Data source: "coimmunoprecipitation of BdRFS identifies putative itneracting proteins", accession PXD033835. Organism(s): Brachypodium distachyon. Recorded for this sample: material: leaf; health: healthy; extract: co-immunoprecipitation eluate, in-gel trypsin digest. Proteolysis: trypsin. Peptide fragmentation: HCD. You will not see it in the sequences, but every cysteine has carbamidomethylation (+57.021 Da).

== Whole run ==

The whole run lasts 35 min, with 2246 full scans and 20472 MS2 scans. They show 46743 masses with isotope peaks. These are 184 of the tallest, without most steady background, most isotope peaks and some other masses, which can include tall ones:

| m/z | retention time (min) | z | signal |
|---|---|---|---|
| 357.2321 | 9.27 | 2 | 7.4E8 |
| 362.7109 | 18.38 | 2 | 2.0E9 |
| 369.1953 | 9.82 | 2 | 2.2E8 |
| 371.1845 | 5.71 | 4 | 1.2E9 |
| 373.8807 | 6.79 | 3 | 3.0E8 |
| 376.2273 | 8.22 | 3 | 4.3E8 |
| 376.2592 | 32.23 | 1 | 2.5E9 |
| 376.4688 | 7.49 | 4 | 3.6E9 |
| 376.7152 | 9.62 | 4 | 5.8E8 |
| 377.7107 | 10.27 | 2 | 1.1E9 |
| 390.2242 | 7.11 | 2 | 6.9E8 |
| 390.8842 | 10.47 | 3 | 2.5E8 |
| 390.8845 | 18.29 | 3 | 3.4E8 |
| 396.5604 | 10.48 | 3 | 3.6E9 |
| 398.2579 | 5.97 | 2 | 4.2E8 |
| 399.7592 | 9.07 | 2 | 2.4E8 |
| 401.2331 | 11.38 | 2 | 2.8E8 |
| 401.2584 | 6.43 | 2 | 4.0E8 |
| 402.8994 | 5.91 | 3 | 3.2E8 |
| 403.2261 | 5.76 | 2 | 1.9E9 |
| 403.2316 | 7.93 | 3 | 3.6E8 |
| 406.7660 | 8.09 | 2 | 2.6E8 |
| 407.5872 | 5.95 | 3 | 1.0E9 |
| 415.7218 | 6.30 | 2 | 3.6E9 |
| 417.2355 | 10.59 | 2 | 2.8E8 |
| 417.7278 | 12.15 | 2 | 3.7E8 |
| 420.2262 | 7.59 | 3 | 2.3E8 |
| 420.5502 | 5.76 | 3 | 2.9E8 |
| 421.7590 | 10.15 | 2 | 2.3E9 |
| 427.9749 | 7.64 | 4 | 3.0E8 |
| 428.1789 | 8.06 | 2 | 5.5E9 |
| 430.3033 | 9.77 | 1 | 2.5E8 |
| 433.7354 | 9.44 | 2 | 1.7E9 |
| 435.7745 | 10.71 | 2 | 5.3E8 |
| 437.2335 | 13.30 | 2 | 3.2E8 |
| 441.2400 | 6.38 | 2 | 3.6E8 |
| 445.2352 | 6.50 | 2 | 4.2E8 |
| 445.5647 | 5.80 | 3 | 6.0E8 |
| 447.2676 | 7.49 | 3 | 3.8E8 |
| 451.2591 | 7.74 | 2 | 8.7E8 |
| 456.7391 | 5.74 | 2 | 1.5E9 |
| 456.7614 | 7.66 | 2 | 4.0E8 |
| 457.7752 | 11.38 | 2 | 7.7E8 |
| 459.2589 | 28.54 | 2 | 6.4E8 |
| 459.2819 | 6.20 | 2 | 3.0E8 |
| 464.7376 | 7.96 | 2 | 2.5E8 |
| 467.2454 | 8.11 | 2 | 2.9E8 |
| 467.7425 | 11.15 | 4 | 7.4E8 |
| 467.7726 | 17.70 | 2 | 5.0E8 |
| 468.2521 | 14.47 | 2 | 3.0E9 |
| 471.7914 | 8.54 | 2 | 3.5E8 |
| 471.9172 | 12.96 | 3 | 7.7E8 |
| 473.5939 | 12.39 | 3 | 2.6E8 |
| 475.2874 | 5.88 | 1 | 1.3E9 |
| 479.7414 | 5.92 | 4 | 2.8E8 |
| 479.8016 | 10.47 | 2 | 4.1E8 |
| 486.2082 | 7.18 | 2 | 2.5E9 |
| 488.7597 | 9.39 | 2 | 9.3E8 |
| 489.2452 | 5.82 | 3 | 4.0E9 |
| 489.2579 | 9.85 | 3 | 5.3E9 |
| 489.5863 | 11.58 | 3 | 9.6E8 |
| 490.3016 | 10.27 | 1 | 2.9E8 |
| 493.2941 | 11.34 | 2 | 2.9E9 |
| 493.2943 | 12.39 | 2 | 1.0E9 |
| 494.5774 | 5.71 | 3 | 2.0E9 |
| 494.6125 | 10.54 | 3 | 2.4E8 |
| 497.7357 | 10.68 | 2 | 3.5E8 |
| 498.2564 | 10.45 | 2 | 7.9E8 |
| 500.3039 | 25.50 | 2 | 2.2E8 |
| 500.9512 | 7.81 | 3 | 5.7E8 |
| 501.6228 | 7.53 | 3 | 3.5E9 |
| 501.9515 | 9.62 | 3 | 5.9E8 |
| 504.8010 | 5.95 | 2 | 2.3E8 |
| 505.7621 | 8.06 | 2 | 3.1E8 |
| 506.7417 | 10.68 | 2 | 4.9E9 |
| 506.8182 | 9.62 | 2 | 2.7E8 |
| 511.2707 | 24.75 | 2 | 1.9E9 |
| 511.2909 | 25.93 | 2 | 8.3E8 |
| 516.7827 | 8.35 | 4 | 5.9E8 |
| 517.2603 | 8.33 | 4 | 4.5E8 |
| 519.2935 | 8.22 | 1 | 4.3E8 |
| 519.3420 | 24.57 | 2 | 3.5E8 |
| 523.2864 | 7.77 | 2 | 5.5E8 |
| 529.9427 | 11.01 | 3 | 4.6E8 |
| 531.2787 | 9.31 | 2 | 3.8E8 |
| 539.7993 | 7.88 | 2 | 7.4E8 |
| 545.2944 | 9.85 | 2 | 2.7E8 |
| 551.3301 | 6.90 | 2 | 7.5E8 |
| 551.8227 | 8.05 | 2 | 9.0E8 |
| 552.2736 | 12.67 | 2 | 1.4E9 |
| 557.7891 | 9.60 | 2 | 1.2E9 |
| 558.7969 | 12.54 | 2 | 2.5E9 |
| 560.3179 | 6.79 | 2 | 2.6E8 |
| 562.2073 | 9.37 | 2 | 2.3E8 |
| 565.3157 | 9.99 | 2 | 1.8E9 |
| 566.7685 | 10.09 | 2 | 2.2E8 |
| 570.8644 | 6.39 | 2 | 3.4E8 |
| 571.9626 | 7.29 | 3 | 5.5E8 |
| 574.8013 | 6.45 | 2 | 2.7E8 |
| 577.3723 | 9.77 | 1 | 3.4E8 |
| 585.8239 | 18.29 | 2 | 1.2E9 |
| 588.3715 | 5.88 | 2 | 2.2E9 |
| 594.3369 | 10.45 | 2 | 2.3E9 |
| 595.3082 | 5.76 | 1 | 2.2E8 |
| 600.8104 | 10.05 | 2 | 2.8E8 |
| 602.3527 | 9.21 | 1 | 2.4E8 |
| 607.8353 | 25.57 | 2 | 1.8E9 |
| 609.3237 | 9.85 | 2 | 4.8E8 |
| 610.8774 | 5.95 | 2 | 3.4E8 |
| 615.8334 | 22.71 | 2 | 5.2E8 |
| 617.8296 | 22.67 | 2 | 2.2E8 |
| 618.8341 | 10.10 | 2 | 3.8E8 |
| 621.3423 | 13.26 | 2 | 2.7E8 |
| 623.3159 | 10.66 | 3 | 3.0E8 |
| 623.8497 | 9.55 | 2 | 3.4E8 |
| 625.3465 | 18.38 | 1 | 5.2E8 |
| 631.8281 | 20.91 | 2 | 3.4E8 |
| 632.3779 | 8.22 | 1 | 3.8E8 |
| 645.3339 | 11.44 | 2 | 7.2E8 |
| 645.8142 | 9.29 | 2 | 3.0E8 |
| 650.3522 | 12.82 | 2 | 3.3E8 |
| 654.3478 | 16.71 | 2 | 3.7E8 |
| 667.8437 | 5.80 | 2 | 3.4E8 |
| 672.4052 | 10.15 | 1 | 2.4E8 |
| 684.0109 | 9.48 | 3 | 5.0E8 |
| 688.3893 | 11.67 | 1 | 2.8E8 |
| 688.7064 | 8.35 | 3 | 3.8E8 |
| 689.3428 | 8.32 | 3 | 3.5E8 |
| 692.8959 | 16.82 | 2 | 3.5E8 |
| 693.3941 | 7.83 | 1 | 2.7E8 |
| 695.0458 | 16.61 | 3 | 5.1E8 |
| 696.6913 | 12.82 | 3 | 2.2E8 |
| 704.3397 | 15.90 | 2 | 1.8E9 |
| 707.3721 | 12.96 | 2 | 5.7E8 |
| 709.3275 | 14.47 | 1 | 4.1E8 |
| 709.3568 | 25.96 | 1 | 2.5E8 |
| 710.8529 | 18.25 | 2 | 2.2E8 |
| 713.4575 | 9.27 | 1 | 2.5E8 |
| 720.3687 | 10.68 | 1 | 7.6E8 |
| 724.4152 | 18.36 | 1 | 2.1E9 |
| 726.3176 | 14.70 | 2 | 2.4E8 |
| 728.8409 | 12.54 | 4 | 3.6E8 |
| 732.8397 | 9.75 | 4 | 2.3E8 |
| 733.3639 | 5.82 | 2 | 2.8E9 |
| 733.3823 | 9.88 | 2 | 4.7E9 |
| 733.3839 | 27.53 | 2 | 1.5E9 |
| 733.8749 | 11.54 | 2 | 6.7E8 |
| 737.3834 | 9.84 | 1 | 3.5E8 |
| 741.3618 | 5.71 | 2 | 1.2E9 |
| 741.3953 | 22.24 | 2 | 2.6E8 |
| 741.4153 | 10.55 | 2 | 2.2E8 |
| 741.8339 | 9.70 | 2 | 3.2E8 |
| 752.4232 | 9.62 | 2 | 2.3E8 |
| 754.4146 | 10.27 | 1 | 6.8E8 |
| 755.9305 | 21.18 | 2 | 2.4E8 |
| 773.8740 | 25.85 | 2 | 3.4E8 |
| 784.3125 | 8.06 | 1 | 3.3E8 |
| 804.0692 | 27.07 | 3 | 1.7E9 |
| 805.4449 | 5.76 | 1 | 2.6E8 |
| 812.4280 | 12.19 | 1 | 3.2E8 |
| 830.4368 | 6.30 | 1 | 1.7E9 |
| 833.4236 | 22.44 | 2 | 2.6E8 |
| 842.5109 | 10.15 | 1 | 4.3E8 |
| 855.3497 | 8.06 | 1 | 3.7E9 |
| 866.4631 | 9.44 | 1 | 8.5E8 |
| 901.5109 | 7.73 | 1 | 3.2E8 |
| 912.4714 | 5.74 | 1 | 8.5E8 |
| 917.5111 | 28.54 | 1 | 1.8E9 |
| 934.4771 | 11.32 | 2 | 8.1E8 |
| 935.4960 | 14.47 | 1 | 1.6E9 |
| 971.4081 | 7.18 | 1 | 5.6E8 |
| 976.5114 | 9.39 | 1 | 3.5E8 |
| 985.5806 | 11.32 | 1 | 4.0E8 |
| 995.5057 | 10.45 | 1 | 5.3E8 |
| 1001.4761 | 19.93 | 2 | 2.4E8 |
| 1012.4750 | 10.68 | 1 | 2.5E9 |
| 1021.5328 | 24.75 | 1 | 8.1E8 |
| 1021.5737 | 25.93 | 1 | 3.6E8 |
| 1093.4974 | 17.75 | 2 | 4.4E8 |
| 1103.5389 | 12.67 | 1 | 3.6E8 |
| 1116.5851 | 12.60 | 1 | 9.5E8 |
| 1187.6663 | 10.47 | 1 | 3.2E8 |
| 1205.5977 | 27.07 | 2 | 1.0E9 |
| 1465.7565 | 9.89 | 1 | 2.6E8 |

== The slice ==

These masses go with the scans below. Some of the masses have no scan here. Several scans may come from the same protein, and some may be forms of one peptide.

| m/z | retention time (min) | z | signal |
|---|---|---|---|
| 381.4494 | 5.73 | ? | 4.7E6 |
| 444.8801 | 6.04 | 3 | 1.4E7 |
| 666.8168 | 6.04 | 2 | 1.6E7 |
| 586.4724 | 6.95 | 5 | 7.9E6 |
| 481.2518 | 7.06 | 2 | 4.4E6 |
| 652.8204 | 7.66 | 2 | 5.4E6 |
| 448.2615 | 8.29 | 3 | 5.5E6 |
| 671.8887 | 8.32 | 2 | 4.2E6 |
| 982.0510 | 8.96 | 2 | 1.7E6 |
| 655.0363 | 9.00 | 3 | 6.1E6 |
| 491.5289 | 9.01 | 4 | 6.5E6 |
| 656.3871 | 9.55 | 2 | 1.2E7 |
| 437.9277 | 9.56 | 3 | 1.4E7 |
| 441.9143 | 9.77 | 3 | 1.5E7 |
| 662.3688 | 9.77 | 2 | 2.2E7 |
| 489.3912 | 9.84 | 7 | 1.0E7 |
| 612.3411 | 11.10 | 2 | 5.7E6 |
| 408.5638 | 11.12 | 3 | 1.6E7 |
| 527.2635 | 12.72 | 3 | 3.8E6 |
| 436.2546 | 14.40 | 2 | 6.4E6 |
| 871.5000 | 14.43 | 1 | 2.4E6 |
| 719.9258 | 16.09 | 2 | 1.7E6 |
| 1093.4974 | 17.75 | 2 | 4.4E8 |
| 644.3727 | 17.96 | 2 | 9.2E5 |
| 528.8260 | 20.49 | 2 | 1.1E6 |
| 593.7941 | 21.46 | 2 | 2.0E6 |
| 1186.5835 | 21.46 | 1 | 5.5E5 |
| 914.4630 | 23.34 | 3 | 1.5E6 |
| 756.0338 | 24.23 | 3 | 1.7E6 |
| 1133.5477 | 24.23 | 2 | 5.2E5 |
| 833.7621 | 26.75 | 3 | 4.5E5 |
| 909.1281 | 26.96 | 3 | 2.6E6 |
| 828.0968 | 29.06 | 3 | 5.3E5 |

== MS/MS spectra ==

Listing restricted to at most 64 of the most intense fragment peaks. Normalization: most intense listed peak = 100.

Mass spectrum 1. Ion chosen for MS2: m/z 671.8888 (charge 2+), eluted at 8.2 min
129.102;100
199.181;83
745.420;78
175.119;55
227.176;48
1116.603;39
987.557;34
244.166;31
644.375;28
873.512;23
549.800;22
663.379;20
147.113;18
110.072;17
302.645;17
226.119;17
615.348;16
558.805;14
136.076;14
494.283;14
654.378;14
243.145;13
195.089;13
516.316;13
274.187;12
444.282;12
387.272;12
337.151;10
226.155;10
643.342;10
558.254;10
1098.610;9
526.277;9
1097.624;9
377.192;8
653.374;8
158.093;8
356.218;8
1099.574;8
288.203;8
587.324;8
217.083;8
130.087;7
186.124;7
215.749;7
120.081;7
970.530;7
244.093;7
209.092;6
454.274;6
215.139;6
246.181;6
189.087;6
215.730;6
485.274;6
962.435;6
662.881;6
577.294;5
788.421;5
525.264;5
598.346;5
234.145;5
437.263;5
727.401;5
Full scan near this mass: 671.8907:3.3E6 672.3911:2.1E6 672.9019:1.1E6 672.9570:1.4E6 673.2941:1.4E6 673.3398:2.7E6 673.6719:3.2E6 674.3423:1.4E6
Fragment assignments: y1 175.119, y2 274.187, y3 387.272, y4 516.316, y5 644.375, y6 745.420, y7 873.512, y7(2+) 437.263, y8 987.557, y8(2+) 494.283, y9 1116.603, y9(2+) 558.805, y10(2+) 615.348, b2 227.176, b3 356.218, y1-NH3 158.093, y8-NH3 970.530, y8-H2O(2+) 485.274, y9-NH3 1099.574, y9-H2O(2+) 549.800, a2 199.181, prec-H2O(2+) 662.881, prec-NH3(2+) 663.379, internal-NK 243.145, internal-EN 244.093
Best match: LLENKTQEIVR (secure, 99%)
Source protein: Glutathione reductase (LOC100823986, I1IDS6)

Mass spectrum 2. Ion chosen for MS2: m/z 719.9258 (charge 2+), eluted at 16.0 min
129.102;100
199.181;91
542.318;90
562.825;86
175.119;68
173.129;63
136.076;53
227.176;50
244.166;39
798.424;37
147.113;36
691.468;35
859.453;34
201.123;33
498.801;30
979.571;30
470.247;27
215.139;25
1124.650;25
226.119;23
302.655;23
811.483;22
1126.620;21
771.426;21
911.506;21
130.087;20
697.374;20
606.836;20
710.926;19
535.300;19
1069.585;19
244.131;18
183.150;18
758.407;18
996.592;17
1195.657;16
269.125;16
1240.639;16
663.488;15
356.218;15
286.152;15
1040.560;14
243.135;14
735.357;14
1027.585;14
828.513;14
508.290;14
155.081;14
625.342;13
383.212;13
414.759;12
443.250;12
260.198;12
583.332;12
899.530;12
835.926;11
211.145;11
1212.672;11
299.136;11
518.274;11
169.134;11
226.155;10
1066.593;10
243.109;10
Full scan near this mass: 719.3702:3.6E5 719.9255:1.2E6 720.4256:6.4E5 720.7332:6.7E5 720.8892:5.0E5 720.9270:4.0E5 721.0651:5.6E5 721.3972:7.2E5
Fragment assignments: y1 175.119, y7 828.513, y7(2+) 414.759, y9 996.592, y9(2+) 498.801, y10(2+) 542.318, y11 1212.672, y11(2+) 606.836, b2 227.176, b3 356.218, b4 443.250, y7-NH3 811.483, y9-NH3 979.571, y10-NH3 1066.593, a2 199.181, prec-H2O(2+) 710.926
Best match: LIESPAPSIISRR (secure, 99%)
Source protein: ATP synthase subunit alpha, chloroplastic (atpA, A0A1S5QLE9)
Another precursor seems to contribute: KRPVPIPGSGMQLTNISHAR (3+, m/z 720.40): y3 383.212, y4 470.247, y5 583.332, y6 697.374, y7 798.424, y8 911.506

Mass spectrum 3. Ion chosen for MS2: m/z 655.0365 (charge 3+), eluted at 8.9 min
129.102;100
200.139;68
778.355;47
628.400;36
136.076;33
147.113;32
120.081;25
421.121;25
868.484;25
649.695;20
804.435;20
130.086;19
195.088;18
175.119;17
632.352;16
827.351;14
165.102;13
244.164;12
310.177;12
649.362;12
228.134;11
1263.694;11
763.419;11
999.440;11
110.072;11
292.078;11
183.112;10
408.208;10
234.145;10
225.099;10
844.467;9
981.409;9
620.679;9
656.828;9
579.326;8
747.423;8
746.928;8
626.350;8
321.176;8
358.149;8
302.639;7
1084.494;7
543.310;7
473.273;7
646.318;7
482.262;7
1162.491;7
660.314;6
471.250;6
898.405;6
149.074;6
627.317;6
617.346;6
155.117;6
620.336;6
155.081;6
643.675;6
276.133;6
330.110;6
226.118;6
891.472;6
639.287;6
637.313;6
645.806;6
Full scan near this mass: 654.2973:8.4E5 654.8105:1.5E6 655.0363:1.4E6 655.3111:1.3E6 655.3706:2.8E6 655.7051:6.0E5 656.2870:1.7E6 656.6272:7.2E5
Fragment assignments: y1 147.113, y2 234.145, y3 321.176, y4 408.208, y7 763.419, y11 1263.694, y11(2+) 632.352, y13(2+) 746.928, y14(2+) 804.435, y15(2+) 868.484, y15(3+) 579.326, b2 228.134, y1-H2O 129.102, y1-NH3 130.086, y6-NH3 617.346, a2 200.139, prec-NH3(3+) 649.362, internal-KDTK 473.273, immonium F 120.081, prec-NH3(3+) 13C 649.695
Best match: NLKDTKPQFKEIISSSK (secure, 99%)
Source protein: ATP synthase subunit alpha, chloroplastic (atpA, A0A1S5QLE9)

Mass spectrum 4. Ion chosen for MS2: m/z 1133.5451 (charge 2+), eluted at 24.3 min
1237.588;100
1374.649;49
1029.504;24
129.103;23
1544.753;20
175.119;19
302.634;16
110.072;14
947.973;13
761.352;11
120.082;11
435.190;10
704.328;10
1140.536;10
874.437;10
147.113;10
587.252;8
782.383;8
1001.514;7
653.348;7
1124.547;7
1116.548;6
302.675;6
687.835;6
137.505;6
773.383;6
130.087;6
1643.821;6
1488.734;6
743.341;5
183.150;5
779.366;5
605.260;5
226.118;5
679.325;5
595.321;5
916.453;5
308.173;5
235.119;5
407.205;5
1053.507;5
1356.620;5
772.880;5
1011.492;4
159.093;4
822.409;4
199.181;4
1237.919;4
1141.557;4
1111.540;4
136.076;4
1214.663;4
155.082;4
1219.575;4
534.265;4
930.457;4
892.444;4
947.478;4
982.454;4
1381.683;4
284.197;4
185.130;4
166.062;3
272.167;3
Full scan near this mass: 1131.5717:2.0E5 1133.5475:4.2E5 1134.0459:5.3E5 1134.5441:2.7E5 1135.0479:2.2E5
Fragment assignments: y1 175.119, y3 407.205, y5 653.348, y6 782.383, y8 982.454, y9 1053.507, y10 1140.536, y11 1237.588, y12 1374.649, y12(2+) 687.835, y14 1544.753, y14(2+) 772.880, y15 1643.821, y15(2+) 822.409, y17(2+) 916.453, b4 435.190, b8 779.366, b9 892.444, b10 1029.504, b18(2+) 930.457, y11-H2O 1219.575, y12-H2O 1356.620, y12-NH3(2+) 679.325, b2-H2O 155.082, b6-H2O 605.260, b7-H2O 704.328, b8-H2O 761.352, b9-H2O 874.437, b10-H2O 1011.492, prec-H2O(2+) 1124.547, internal-HP 235.119, internal-GIH 308.173, immonium H 110.072, immonium F 120.082, y14(2+) 13C 773.383
Best match: ATFDSTVGIHPSAAEEFVTMR (secure, 99%)
Source protein: Glutathione reductase (LOC100823986, I1IDS6)

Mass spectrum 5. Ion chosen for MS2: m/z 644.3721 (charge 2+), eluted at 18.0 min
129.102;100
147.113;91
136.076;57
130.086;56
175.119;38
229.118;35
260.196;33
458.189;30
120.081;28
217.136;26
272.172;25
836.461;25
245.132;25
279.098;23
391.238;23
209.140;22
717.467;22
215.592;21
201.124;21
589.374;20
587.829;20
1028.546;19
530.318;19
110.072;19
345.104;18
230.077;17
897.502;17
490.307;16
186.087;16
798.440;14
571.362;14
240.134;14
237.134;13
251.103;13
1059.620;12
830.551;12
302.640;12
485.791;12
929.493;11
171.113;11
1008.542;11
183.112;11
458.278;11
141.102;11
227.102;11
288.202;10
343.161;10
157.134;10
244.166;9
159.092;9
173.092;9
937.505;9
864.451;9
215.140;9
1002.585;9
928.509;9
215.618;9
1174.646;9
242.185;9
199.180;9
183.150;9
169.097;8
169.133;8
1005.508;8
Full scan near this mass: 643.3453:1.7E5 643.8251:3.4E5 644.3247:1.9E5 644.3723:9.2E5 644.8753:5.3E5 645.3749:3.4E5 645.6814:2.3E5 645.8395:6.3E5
Fragment assignments: y1 147.113, y2 260.196, y3 391.238, y4 490.307, y5 589.374, y6 717.467, y7 830.551, y9 1059.620, y9(2+) 530.318, y10 1174.646, y10(2+) 587.829, b2 229.118, b3 343.161, b4 458.189, b7 798.440, b8 897.502, b9 1028.546, y1-H2O 129.102, y1-NH3 130.086, y2-H2O 242.185, a2 201.124, internal-DND 345.104, internal-KVVM 458.278
Best match: IDNDLKVVMIK (secure, 99%)
Source protein: Large ribosomal subunit protein uL3c (LOC100835651, A0A0Q3J4F2)

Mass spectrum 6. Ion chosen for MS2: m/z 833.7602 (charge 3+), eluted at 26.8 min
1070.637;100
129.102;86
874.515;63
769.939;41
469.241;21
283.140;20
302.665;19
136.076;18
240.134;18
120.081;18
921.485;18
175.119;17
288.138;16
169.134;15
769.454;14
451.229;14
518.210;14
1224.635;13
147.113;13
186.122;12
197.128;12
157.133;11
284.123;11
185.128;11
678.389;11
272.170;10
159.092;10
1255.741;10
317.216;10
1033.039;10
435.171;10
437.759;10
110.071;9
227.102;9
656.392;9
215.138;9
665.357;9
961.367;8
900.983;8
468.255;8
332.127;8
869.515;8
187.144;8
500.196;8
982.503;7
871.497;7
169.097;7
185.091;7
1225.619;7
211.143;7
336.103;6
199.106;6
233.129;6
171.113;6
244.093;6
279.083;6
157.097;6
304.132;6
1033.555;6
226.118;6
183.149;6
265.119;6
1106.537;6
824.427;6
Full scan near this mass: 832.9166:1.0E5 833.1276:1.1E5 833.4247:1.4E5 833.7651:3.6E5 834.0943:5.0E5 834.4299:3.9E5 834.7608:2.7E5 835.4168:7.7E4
Fragment assignments: y1 175.119, y6 678.389, y8 874.515, y8(2+) 437.759, y10 1070.637, y12 1255.741, y15(2+) 769.939, y17(2+) 900.983, y18(2+) 982.503, y19(2+) 1033.039, y20(2+) 1106.537, b2 157.097, b3 288.138, b4 435.171, b8 961.367, b5-H2O 518.210, a2 129.102, internal-PA 169.097, internal-PV-CO 169.134, internal-GK 186.122, internal-PV 197.128, internal-AN(deam)G 244.093, internal-TY 265.119, internal-MM(ox) 279.083, internal-DPA 284.123, internal-GMM(ox) 336.103, internal-PAN(deam)GK 469.241, immonium F 120.081, immonium Y 136.076
Best match: VGMM(ox)TYFDPAN(deam)GKPVPVTVVGFR (uncertain, 55%); VGM(ox)MTYFDPAN(deam)GKPVPVTVVGFR (outside chance, 30%); anything else (outside chance, 15%)
Source protein: Large ribosomal subunit protein uL3c (LOC100835651, A0A0Q3J4F2)

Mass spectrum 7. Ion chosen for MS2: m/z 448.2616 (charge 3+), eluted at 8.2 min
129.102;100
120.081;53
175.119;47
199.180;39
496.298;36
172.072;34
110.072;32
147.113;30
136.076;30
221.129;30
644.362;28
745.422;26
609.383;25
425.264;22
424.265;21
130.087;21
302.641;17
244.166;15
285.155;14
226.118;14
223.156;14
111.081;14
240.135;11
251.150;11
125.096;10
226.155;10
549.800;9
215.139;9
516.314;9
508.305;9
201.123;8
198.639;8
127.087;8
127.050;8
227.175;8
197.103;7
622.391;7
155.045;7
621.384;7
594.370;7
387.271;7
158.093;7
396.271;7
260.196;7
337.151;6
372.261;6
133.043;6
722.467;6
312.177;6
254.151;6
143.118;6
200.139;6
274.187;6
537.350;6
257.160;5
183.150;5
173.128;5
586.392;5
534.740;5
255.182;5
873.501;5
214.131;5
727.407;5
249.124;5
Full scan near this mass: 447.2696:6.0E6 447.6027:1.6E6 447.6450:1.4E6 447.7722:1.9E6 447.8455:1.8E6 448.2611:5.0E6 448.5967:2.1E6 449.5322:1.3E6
The same neutral mass as scan 1, in a different charge state and at about the same time. The peaks in common include that scan's b2, y1, y2, y3, y4 and y6.
Fragment assignments: y1 175.119, y2 274.187, y3 387.271, y4 516.314, y6 745.422, b2 227.175, y1-NH3 158.093, y2-NH3 257.160, y6-H2O 727.407, y9-H2O(2+) 549.800, a2 199.180
Best match: LLENKTQEIVR (secure, 99%)
Source protein: Glutathione reductase (LOC100823986, I1IDS6)

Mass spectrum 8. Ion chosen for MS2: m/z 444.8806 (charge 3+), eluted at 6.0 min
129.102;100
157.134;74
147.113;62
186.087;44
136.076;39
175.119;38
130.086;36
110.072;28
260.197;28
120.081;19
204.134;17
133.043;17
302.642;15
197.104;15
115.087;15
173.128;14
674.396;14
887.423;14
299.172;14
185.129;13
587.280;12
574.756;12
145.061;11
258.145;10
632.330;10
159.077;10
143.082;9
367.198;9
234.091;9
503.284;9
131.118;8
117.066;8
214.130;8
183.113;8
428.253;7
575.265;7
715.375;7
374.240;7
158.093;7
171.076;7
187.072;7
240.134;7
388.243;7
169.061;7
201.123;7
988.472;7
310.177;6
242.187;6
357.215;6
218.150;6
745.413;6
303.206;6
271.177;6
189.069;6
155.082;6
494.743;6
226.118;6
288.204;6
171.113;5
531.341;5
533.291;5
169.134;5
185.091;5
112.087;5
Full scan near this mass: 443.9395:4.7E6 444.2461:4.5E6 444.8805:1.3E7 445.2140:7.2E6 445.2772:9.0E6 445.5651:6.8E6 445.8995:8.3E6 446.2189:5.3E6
Fragment assignments: y1 147.113, y2 310.177, y3 367.198, y5 587.280, y6 715.375, y8 887.423, y9 988.472, y9(2+) 494.743, y10(2+) 574.756, b2 185.129, y1-H2O 129.102, y1-NH3 130.086, a2 157.134, immonium C(cam) 133.043, immonium Y 136.076
Best match: ALCTGDKGYGYK (secure, 99%)
Source protein: Peptidyl-prolyl cis-trans isomerase (LOC100838780, I1HEN6)

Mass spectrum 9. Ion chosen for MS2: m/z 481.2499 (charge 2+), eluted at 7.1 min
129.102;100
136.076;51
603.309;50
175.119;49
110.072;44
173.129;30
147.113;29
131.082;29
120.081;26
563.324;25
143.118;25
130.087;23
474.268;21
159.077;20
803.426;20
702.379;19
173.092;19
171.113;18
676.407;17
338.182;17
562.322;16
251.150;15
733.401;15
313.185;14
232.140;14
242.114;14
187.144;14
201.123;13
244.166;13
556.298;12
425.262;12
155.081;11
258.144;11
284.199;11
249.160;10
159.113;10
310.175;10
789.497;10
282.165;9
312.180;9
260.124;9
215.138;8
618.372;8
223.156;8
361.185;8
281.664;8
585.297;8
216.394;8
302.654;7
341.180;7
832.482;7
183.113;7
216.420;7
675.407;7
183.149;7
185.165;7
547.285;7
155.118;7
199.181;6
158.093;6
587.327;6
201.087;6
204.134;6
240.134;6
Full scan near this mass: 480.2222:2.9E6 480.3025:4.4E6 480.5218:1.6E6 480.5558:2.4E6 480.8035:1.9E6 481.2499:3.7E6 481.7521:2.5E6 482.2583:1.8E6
Fragment assignments: y1 175.119, y2 232.140, y3 361.185, y4 474.268, y5 603.309, y6 702.379, y7 803.426, b2 159.077, b3 260.124, y1-NH3 158.093, y5-H2O 585.297, b3-H2O 242.114, b4-H2O 341.180, a2 131.082
Best match: SATVEIEGR (secure, 99%)
Source protein: Prokaryotic-type class I peptide chain release factors domain-containing protein (LOC100821869, I1GTN4)

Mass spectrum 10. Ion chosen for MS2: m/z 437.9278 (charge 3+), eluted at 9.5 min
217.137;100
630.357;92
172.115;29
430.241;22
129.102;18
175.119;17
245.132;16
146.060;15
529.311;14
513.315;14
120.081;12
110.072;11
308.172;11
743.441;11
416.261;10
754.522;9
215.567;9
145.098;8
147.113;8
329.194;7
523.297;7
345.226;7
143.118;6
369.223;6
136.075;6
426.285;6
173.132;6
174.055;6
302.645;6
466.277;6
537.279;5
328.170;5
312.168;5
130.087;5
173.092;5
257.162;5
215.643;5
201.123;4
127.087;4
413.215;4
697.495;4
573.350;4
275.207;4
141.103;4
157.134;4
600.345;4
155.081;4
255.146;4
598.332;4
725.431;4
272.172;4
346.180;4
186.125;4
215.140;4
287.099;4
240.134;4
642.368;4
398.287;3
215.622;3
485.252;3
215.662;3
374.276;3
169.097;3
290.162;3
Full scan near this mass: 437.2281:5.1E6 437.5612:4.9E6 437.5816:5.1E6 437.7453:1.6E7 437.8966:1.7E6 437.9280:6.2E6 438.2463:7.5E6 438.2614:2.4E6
Fragment assignments: y1 147.113, y2 275.207, y3 374.276, y6 697.495, y7 754.522, b2 173.092, y1-H2O 129.102, y1-NH3 130.087, b2-H2O 155.081, a2 145.098
Best match: ATGDNVGPLLVKK (probable, 90%)
Source protein: Iron-binding zinc finger CDGSH type domain-containing protein (LOC100837457, I1GUN7)
Another precursor seems to contribute: MITVTGPR (2+, m/z 437.75): y1 175.119, b2 245.132, y2 272.172, y3 329.194, b3 346.180, y4 430.241, y5 529.311, y6 630.357, y7 743.441

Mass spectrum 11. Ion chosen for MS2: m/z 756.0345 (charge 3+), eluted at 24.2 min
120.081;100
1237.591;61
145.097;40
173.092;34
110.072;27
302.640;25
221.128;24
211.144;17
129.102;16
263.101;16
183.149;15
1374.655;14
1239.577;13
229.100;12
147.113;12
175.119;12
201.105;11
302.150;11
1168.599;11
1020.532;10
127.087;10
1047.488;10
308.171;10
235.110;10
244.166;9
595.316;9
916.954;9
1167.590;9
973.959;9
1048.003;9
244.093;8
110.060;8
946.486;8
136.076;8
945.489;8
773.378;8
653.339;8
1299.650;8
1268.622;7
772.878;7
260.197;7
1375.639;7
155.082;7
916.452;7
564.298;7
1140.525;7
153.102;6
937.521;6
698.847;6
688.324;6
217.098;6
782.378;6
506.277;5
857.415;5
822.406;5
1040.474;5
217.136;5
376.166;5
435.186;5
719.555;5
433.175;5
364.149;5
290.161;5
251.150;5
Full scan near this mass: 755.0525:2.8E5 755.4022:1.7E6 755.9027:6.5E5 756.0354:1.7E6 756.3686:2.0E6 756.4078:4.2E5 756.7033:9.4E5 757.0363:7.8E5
Same neutral mass as scan 4, at another charge and at about the same time. The peaks in common include scan 4's y5, y6, y10, y11, y12, y14(2+), y15(2+) and y17(2+).
Fragment assignments: y1 175.119, y4 506.277, y5 653.339, y6 782.378, y10 1140.525, y11 1237.591, y12 1374.655, y14(2+) 772.878, y15(2+) 822.406, y17(2+) 916.452, y18(2+) 973.959, y19(2+) 1047.488, b2 173.092, b4 435.186, b2-H2O 155.082, b3-H2O 302.150, a2 145.097, internal-IH 251.150, internal-FD 263.101, internal-GIH 308.171, internal-TFD 364.149, immonium H 110.072, immonium F 120.081, y14(2+) 13C 773.378, y17(2+) 13C 916.954
Best match: ATFDSTVGIHPSAAEEFVTMR (secure, 99%)
Source protein: Glutathione reductase (LOC100823986, I1IDS6)

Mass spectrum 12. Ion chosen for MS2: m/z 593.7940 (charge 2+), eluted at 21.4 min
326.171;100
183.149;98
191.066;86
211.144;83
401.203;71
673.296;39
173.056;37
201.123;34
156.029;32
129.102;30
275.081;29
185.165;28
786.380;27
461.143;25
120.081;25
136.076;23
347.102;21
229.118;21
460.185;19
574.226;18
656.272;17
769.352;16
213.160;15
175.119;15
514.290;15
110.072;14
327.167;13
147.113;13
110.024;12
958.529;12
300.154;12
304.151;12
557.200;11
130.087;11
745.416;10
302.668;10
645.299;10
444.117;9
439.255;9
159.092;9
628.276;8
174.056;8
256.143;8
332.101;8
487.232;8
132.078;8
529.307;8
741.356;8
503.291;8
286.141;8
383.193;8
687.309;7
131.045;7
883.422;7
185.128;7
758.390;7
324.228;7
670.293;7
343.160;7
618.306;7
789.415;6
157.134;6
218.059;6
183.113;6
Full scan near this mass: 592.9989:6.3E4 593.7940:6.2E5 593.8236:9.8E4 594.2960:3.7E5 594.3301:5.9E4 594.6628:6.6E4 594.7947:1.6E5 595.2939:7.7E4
Fragment assignments: y2 191.066, y3 304.151, y4 401.203, y5 514.290, b2 213.160, b4 487.232, b6 673.296, b7 786.380, y2-H2O 173.056, y3-H2O 286.141, y4-H2O 383.193, b6-NH3 656.272, b7-NH3 769.352, a2 185.165, a6 645.299, a7 758.390, internal-GEL 300.154, internal-LPL 324.228, internal-PLD 326.171, internal-NCG 332.101, internal-CGE 347.102, internal-LPLD 439.255, internal-CGEL 460.185, internal-NCGE 461.143
Best match: IVNCGELPLDG (secure, 99%)
Source protein: Peptidyl-prolyl cis-trans isomerase (LOC100838780, I1HEN6)

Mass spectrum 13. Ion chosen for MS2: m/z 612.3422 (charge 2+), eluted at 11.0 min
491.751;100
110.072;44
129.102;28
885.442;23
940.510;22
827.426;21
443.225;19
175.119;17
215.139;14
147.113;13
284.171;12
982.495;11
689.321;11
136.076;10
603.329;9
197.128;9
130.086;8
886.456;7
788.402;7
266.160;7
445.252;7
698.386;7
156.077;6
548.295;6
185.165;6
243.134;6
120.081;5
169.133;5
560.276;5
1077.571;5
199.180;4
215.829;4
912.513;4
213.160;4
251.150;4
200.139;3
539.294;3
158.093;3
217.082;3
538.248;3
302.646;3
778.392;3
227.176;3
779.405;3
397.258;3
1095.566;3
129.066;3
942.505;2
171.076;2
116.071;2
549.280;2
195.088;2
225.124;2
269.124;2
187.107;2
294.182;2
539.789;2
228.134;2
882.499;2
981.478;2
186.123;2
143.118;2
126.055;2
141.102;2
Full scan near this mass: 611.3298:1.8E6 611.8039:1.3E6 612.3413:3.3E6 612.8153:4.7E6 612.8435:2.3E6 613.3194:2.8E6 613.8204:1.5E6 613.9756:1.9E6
Fragment assignments: y1 147.113, y2 284.171, y3 397.258, b6 698.386, b7 827.426, b8 940.510, b9 1077.571, b9(2+) 539.294, y1-H2O 129.102, y1-NH3 130.086, y2-H2O 266.160, a2 187.107, a8 912.513, prec-H2O(2+) 603.329, immonium H 110.072
Best match: (ac)-ATLRVDEIHK (probable, 90%)
Source protein: ATP synthase subunit alpha, chloroplastic (atpA, A0A1S5QLE9)
Another precursor seems to contribute: ELPPVEDAQAR (2+, m/z 612.81): y1 175.119, b2 243.134, y4 445.252, y5 560.276, y6 689.321, y8 885.442, y9 982.495

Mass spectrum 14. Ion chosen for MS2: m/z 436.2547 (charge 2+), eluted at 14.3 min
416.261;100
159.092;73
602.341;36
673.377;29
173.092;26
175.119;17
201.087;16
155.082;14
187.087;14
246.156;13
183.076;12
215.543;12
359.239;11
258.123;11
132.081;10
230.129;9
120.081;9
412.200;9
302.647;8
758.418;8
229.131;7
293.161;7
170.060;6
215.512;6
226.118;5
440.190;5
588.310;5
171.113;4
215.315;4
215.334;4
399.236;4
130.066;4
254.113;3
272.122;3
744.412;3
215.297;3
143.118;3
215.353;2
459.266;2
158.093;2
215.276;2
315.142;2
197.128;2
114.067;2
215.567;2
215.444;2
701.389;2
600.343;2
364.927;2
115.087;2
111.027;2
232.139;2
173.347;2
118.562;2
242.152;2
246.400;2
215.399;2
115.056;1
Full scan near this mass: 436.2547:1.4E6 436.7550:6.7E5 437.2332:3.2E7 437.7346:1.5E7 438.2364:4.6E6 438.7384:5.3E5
Fragment assignments: y1 175.119, y2 232.139, y4 459.266, y5 588.310, y6 701.389, y7 758.418, b2 171.113, y1-NH3 158.093, a2 143.118
Best match: IGIENIGR (probable, 90%)
Source protein: ATP synthase subunit alpha, chloroplastic (atpA, A0A1S5QLE9)
Another precursor seems to contribute: EAAWGLAR (2+, m/z 437.23): b2 201.087, y2 246.156, b3 272.122, y3 359.239, y4 416.261, y5 602.341, y6 673.377, y7 744.412

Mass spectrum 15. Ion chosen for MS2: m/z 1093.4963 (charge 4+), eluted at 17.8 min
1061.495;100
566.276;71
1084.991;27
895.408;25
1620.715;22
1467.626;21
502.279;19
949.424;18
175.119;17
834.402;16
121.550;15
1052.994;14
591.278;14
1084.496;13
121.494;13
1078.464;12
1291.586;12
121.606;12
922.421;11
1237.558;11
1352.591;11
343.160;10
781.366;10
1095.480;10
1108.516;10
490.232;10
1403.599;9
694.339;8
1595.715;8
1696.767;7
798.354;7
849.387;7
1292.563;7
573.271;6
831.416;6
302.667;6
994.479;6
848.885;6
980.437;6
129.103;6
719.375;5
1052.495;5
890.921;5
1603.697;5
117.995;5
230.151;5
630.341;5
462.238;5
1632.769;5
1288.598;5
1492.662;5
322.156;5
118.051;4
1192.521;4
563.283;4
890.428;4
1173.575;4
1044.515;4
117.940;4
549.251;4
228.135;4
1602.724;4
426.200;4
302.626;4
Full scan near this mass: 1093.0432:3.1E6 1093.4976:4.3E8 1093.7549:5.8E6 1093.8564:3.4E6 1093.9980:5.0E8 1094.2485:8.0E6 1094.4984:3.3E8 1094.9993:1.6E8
Fragment assignments: none
Best match: unassigned

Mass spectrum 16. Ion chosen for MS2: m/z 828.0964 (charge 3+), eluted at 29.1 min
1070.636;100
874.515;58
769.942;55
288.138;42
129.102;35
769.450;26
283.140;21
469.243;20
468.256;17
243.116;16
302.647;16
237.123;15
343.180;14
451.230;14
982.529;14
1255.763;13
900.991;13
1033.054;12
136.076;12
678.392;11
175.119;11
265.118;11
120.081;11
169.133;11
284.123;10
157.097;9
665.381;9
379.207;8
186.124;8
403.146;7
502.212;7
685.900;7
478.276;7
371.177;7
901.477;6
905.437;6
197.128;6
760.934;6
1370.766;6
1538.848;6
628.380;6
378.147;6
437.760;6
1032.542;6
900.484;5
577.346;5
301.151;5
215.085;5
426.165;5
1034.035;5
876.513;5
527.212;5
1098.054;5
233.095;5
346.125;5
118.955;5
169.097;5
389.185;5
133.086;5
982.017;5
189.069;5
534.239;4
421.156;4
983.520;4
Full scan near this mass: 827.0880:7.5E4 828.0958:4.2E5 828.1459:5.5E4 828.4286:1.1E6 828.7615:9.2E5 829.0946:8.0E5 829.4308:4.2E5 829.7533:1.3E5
Fragment assignments: y1 175.119, y3 379.207, y4 478.276, y5 577.346, y6 678.392, y8 874.515, y8(2+) 437.760, y10 1070.636, y12 1255.763, y12(2+) 628.380, y15(2+) 769.450, y17(2+) 900.484, y18(2+) 982.017, y19(2+) 1032.542, y20(2+) 1098.054, b2 157.097, b3 288.138, y15-NH3(2+) 760.934, b5-H2O 502.212, a2 129.102, internal-PA 169.097, internal-PV-CO 169.133, internal-GK 186.124, internal-GM 189.069, internal-PV 197.128, internal-MT-H2O 215.085, internal-MT 233.095, internal-TY-CO 237.123, internal-TY 265.118, internal-PAN 283.140, internal-DPA 284.123, internal-GMMT 421.156, internal-YFD 426.165, internal-PANGK 468.256, internal-TYFD 527.212, immonium F 120.081, immonium Y 136.076
Best match: VGMMTYFDPANGKPVPVTVVGFR (secure, 99%)
Source protein: Large ribosomal subunit protein uL3c (LOC100835651, A0A0Q3J4F2)

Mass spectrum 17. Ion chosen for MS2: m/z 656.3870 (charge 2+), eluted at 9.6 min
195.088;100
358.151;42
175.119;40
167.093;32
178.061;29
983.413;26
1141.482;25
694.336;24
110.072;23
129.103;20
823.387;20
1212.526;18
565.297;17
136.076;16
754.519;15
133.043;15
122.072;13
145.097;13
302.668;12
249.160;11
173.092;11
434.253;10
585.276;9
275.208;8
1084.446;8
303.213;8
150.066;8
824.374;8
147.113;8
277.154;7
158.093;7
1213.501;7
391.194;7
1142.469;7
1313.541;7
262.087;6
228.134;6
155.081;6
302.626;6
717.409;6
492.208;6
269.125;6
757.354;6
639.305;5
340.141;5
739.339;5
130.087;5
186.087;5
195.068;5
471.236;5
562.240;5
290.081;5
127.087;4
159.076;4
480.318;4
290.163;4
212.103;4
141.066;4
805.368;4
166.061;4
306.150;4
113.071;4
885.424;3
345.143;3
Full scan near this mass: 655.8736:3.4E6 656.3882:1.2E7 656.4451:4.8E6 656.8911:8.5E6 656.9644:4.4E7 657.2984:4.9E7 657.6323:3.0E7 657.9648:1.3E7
Same neutral mass as scan 10, in a different charge state and at about the same time. The peaks in common include that scan's b2, y1, y2 and y7.
Fragment assignments: y1 147.113, y2 275.208, y7 754.519, b2 173.092, b4 345.143, y1-H2O 129.103, y1-NH3 130.087, b2-H2O 155.081, b3-H2O 212.103, a2 145.097
Best match: ATGDNVGPLLVKK (probable, 90%)
Source protein: Iron-binding zinc finger CDGSH type domain-containing protein (LOC100837457, I1GUN7)

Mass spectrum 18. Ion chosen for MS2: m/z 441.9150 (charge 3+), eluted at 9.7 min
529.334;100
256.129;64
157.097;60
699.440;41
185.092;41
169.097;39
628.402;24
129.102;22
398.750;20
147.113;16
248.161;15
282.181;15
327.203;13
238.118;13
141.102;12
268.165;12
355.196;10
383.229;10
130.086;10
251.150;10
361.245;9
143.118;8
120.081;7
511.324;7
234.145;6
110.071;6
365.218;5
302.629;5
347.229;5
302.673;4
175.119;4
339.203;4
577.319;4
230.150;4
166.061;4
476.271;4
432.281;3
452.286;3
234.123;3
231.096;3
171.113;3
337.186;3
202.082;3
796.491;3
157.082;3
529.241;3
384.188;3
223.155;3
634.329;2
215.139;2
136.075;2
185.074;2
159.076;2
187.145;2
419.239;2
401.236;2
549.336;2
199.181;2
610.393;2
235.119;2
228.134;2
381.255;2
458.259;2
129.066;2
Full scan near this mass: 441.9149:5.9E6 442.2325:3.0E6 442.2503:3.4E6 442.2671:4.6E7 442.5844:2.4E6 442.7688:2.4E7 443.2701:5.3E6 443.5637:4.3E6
Fragment assignments: y1 147.113, y2 234.145, y3 347.229, y4 476.271, y5 577.319, b2 251.150, b4 419.239, b6 634.329, y1-H2O 129.102, y1-NH3 130.086, y4-H2O 458.259, a2 223.155, immonium H 110.071
Best match: LHPATNLTELSK (probable, 90%)
Source protein: Glutathione reductase (LOC100823986, I1IDS6)
Another precursor seems to contribute: SPAVPALTK (2+, m/z 442.27): b2 185.092, y2 248.161, b3 256.129, b4 355.196, y3 361.245, y4 432.281, y5 529.334, y6 628.402, y7 699.440, y8 796.491

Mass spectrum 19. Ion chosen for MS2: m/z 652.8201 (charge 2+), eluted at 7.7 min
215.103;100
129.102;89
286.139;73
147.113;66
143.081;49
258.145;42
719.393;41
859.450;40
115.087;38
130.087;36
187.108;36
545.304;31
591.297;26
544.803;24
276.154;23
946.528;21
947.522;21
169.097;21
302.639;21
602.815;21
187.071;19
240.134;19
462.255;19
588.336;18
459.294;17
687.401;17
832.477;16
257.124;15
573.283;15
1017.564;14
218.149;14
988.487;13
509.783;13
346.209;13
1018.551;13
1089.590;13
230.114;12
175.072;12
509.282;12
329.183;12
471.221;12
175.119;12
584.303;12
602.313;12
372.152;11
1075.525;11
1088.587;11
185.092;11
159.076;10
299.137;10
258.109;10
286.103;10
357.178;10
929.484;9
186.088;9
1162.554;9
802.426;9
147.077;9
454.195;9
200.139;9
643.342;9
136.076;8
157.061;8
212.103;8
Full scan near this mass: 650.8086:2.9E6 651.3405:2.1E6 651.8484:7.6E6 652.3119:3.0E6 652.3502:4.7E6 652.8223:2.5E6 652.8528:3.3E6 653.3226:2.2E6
Fragment assignments: y1 147.113, y2 218.149, y3 346.209, y4 459.294, y5 588.336, y6 687.401, y7 802.426, y8 859.450, y9 988.487, y10 1075.525, y11 1162.554, b2 143.081, b3 230.114, y1-H2O 129.102, y1-NH3 130.087, y2-H2O 200.139, y3-NH3 329.183, b3-H2O 212.103, b4-H2O 299.137, a2 115.087
Best match: AASSEGDVELQAK (secure, 99%)
Source protein: Peptidyl-prolyl cis-trans isomerase (LOC100838780, I1HEN6)

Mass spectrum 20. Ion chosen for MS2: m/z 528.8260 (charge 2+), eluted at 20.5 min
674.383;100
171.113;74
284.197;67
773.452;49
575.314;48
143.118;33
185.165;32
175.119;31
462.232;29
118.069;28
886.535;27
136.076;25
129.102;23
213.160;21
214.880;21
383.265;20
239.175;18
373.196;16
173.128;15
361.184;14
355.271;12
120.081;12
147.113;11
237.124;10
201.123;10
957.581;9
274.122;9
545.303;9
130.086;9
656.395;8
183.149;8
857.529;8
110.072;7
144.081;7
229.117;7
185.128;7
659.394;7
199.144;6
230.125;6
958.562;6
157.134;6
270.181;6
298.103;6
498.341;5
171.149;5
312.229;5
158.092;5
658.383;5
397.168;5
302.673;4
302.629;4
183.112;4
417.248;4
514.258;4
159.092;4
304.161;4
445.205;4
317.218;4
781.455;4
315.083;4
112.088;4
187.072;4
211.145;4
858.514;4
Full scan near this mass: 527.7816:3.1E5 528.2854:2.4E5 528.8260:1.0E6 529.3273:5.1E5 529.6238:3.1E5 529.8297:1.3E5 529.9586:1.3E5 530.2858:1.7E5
Fragment assignments: y1 175.119, y2 304.161, y3 361.184, y4 462.232, y5 575.314, y6 674.383, y7 773.452, y8 886.535, y9 957.581, b2 171.113, b3 284.197, b4 383.265, y1-NH3 158.092, y4-NH3 445.205, a2 143.118, a4 355.271, internal-AL-CO 157.134, internal-VV-CO 171.149, internal-AL 185.128, internal-LV-CO 185.165, internal-GE 187.072, internal-VV 199.144, internal-LV 213.160, internal-LVV 312.229, immonium R-NH3 112.088
Best match: VALVVLTGER (secure, 99%)
Source protein: F-ATPase gamma subunit (LOC100824663, I1GU08)

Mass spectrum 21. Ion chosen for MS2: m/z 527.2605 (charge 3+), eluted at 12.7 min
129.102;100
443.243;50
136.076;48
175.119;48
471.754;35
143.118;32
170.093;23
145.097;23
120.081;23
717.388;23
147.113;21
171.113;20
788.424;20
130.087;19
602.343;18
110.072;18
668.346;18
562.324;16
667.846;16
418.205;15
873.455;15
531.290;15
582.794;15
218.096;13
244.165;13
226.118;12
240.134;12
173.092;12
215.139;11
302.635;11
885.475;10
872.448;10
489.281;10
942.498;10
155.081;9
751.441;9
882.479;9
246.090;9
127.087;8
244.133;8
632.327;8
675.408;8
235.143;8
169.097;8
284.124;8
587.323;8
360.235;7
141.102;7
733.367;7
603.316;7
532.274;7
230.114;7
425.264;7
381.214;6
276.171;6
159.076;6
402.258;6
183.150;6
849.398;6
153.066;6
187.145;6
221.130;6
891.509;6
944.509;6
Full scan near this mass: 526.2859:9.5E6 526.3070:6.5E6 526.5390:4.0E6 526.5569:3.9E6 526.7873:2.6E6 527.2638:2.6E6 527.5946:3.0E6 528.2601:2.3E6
Fragment assignments: y1 175.119, y3 402.258, y9(2+) 532.274, y10(2+) 582.794, y11(2+) 632.327, y12(2+) 667.846, y13(2+) 733.367, b2 246.090, a2 218.096, immonium F 120.081, y12(2+) 13C 668.346
Best match: NMAVTQFEAADARR (secure, 99%)
Source protein: Aminopeptidase (LOC100831967, I1I6V5)

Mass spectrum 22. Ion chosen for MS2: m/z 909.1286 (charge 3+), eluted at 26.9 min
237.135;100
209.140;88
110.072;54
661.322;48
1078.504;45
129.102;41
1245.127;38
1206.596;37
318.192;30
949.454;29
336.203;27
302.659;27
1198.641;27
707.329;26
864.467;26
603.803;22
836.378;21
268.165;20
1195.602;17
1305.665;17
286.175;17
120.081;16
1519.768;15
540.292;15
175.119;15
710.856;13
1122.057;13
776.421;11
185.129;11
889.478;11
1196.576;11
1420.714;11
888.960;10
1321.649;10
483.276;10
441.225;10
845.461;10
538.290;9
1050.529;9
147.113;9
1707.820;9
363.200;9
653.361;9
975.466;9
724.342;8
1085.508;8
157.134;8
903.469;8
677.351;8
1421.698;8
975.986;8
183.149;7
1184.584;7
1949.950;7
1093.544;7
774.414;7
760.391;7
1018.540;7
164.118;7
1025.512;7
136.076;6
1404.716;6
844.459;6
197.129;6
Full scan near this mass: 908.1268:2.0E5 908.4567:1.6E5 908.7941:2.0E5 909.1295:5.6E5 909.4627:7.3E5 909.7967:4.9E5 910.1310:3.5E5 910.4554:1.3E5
Fragment assignments: y1 175.119, y3 363.200, y6 707.329, y7 836.378, y8 949.454, y9 1078.504, y11 1305.665, y12 1404.716, y15 1707.820, y17 1949.950, y17(2+) 975.466, y19(2+) 1093.544, y20(2+) 1122.057, y21(2+) 1195.602, y22(2+) 1245.127, b2 237.135, b3 336.203, b4 483.276, b5 540.292, b6 677.351, b7 776.421, b9 1018.540, b10(2+) 538.290, b11 1206.596, b11(2+) 603.803, b12 1321.649, b12(2+) 661.322, b13 1420.714, b13(2+) 710.856, b14 1519.768, b14(2+) 760.391, b16(2+) 888.960, b3-H2O 318.192, a2 209.140, internal-VFGH 441.225, immonium H 110.072, immonium F 120.081
Best match: HVVFGHVLEGMDVVKELESQETSR (secure, 99%)
Source protein: Peptidyl-prolyl cis-trans isomerase (LOC100838780, I1HEN6)

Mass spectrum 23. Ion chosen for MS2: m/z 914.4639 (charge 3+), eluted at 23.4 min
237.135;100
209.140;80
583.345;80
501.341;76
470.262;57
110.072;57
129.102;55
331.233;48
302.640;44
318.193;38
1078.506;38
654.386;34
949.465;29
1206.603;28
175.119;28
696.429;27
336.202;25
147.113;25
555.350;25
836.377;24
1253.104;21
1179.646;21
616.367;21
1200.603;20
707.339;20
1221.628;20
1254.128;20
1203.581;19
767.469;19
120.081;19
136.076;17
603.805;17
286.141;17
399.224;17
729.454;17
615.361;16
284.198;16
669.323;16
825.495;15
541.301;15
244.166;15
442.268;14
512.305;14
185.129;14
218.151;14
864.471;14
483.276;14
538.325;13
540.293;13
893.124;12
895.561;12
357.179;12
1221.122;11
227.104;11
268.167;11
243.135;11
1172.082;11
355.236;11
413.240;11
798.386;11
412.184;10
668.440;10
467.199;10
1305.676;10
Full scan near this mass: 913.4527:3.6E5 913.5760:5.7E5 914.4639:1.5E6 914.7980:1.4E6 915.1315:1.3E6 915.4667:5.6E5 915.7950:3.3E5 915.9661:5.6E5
Against scan 22, the neutral mass is about 16.01 Da heavier. Recurring here: scan 22's b4, b5, y1, y6, y7, y8, y9 and y11. Moved by the same mass, divided by the ion's charge: that scan's b12(2+) to 669.323, y21(2+) to 1203.581, y22(2+) to 1253.104.
Fragment assignments: y1 175.119, y6 707.339, y7 836.377, y8 949.465, y9 1078.506, y10 1206.603, y10(2+) 603.805, y11 1305.676, y21(2+) 1203.581, y22(2+) 1253.104, b2 237.135, b3 336.202, b4 483.276, b5 540.293, b12(2+) 669.323, y22-CH4SO(2+) 1221.122, b3-H2O 318.193, a2 209.140, prec-CH4SO(3+) 893.124, internal-VLEG 399.224, internal-DVVK 442.268, immonium H 110.072, immonium F 120.081, y22-CH4SO(2+) 13C 1221.628
Best match: HVVFGHVLEGM(ox)DVVKELESQETSR (secure, 99%)
Source protein: Peptidyl-prolyl cis-trans isomerase (LOC100838780, I1HEN6)

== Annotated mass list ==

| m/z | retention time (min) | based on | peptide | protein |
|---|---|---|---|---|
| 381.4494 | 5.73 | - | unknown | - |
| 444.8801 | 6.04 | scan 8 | ALCTGDKGYGYK | Peptidyl-prolyl cis-trans isomerase (I1HEN6) |
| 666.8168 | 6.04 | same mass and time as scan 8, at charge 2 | ALCTGDKGYGYK | Peptidyl-prolyl cis-trans isomerase (I1HEN6) |
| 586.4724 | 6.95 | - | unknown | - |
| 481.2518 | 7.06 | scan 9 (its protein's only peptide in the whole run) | SATVEIEGR | Prokaryotic-type class I peptide chain release factors domain-containing protein (I1GTN4) (rests on one peptide) |
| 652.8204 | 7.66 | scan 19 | AASSEGDVELQAK | Peptidyl-prolyl cis-trans isomerase (I1HEN6) |
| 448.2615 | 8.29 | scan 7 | LLENKTQEIVR | Glutathione reductase (I1IDS6) |
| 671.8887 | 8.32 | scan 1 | LLENKTQEIVR | Glutathione reductase (I1IDS6) |
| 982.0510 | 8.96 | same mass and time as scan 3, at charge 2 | NLKDTKPQFKEIISSSK | atpA |
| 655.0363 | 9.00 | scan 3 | NLKDTKPQFKEIISSSK | atpA |
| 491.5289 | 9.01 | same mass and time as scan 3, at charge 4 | NLKDTKPQFKEIISSSK | atpA |
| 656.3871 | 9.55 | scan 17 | ATGDNVGPLLVKK | Iron-binding zinc finger CDGSH type domain-containing protein (I1GUN7) |
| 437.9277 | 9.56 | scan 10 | ATGDNVGPLLVKK | Iron-binding zinc finger CDGSH type domain-containing protein (I1GUN7) |
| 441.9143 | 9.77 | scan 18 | LHPATNLTELSK | Glutathione reductase (I1IDS6) |
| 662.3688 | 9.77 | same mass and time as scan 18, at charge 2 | LHPATNLTELSK | Glutathione reductase (I1IDS6) |
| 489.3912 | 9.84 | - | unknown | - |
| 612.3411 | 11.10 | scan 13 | (ac)-ATLRVDEIHK | atpA |
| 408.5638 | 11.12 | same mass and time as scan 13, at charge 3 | (ac)-ATLRVDEIHK | atpA |
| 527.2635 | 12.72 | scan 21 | NMAVTQFEAADARR | Aminopeptidase (I1I6V5) |
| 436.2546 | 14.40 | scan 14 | IGIENIGR | atpA |
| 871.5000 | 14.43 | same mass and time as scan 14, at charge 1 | IGIENIGR | atpA |
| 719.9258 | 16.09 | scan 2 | LIESPAPSIISRR | atpA |
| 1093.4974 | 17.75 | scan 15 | unknown | - |
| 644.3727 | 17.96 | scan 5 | IDNDLKVVMIK | Large ribosomal subunit protein uL3c (A0A0Q3J4F2) |
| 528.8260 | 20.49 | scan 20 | VALVVLTGER | F-ATPase gamma subunit (I1GU08) |
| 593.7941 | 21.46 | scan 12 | IVNCGELPLDG | Peptidyl-prolyl cis-trans isomerase (I1HEN6) |
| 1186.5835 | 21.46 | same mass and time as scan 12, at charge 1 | IVNCGELPLDG | Peptidyl-prolyl cis-trans isomerase (I1HEN6) |
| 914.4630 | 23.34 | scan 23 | HVVFGHVLEGM(ox)DVVKELESQETSR | Peptidyl-prolyl cis-trans isomerase (I1HEN6) |
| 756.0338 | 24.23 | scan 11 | ATFDSTVGIHPSAAEEFVTMR | Glutathione reductase (I1IDS6) |
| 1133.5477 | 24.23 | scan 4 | ATFDSTVGIHPSAAEEFVTMR | Glutathione reductase (I1IDS6) |
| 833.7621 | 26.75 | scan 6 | VGMM(ox)TYFDPAN(deam)GKPVPVTVVGFR (site uncertain) | Large ribosomal subunit protein uL3c (A0A0Q3J4F2) |
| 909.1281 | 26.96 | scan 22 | HVVFGHVLEGMDVVKELESQETSR | Peptidyl-prolyl cis-trans isomerase (I1HEN6) |
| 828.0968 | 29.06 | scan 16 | VGMMTYFDPANGKPVPVTVVGFR | Large ribosomal subunit protein uL3c (A0A0Q3J4F2) |

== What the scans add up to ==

- Scans 1, 4, 7, 11 and 18: 3 peptides of Glutathione reductase (LOC100823986, I1IDS6). These scans cover residues 113-123, 259-270 and 461-481 of its 497 residues.
- Scans 2, 3, 13 and 14: 4 peptides of ATP synthase subunit alpha, chloroplastic (atpA, A0A1S5QLE9). These scans cover residues 2-11, 24-31, 129-141 and 464-480 of its 507 residues.
- Scans 5, 6 and 16: 2 peptides of Large ribosomal subunit protein uL3c (LOC100835651, A0A0Q3J4F2). These scans cover residues 48-70 and 222-232 of its 258 residues.
- Scans 8, 12, 19, 22 and 23: 4 peptides of Peptidyl-prolyl cis-trans isomerase (LOC100838780, I1HEN6). These scans cover residues 59-71, 108-119, 196-219 and 229-239 of its 239 residues.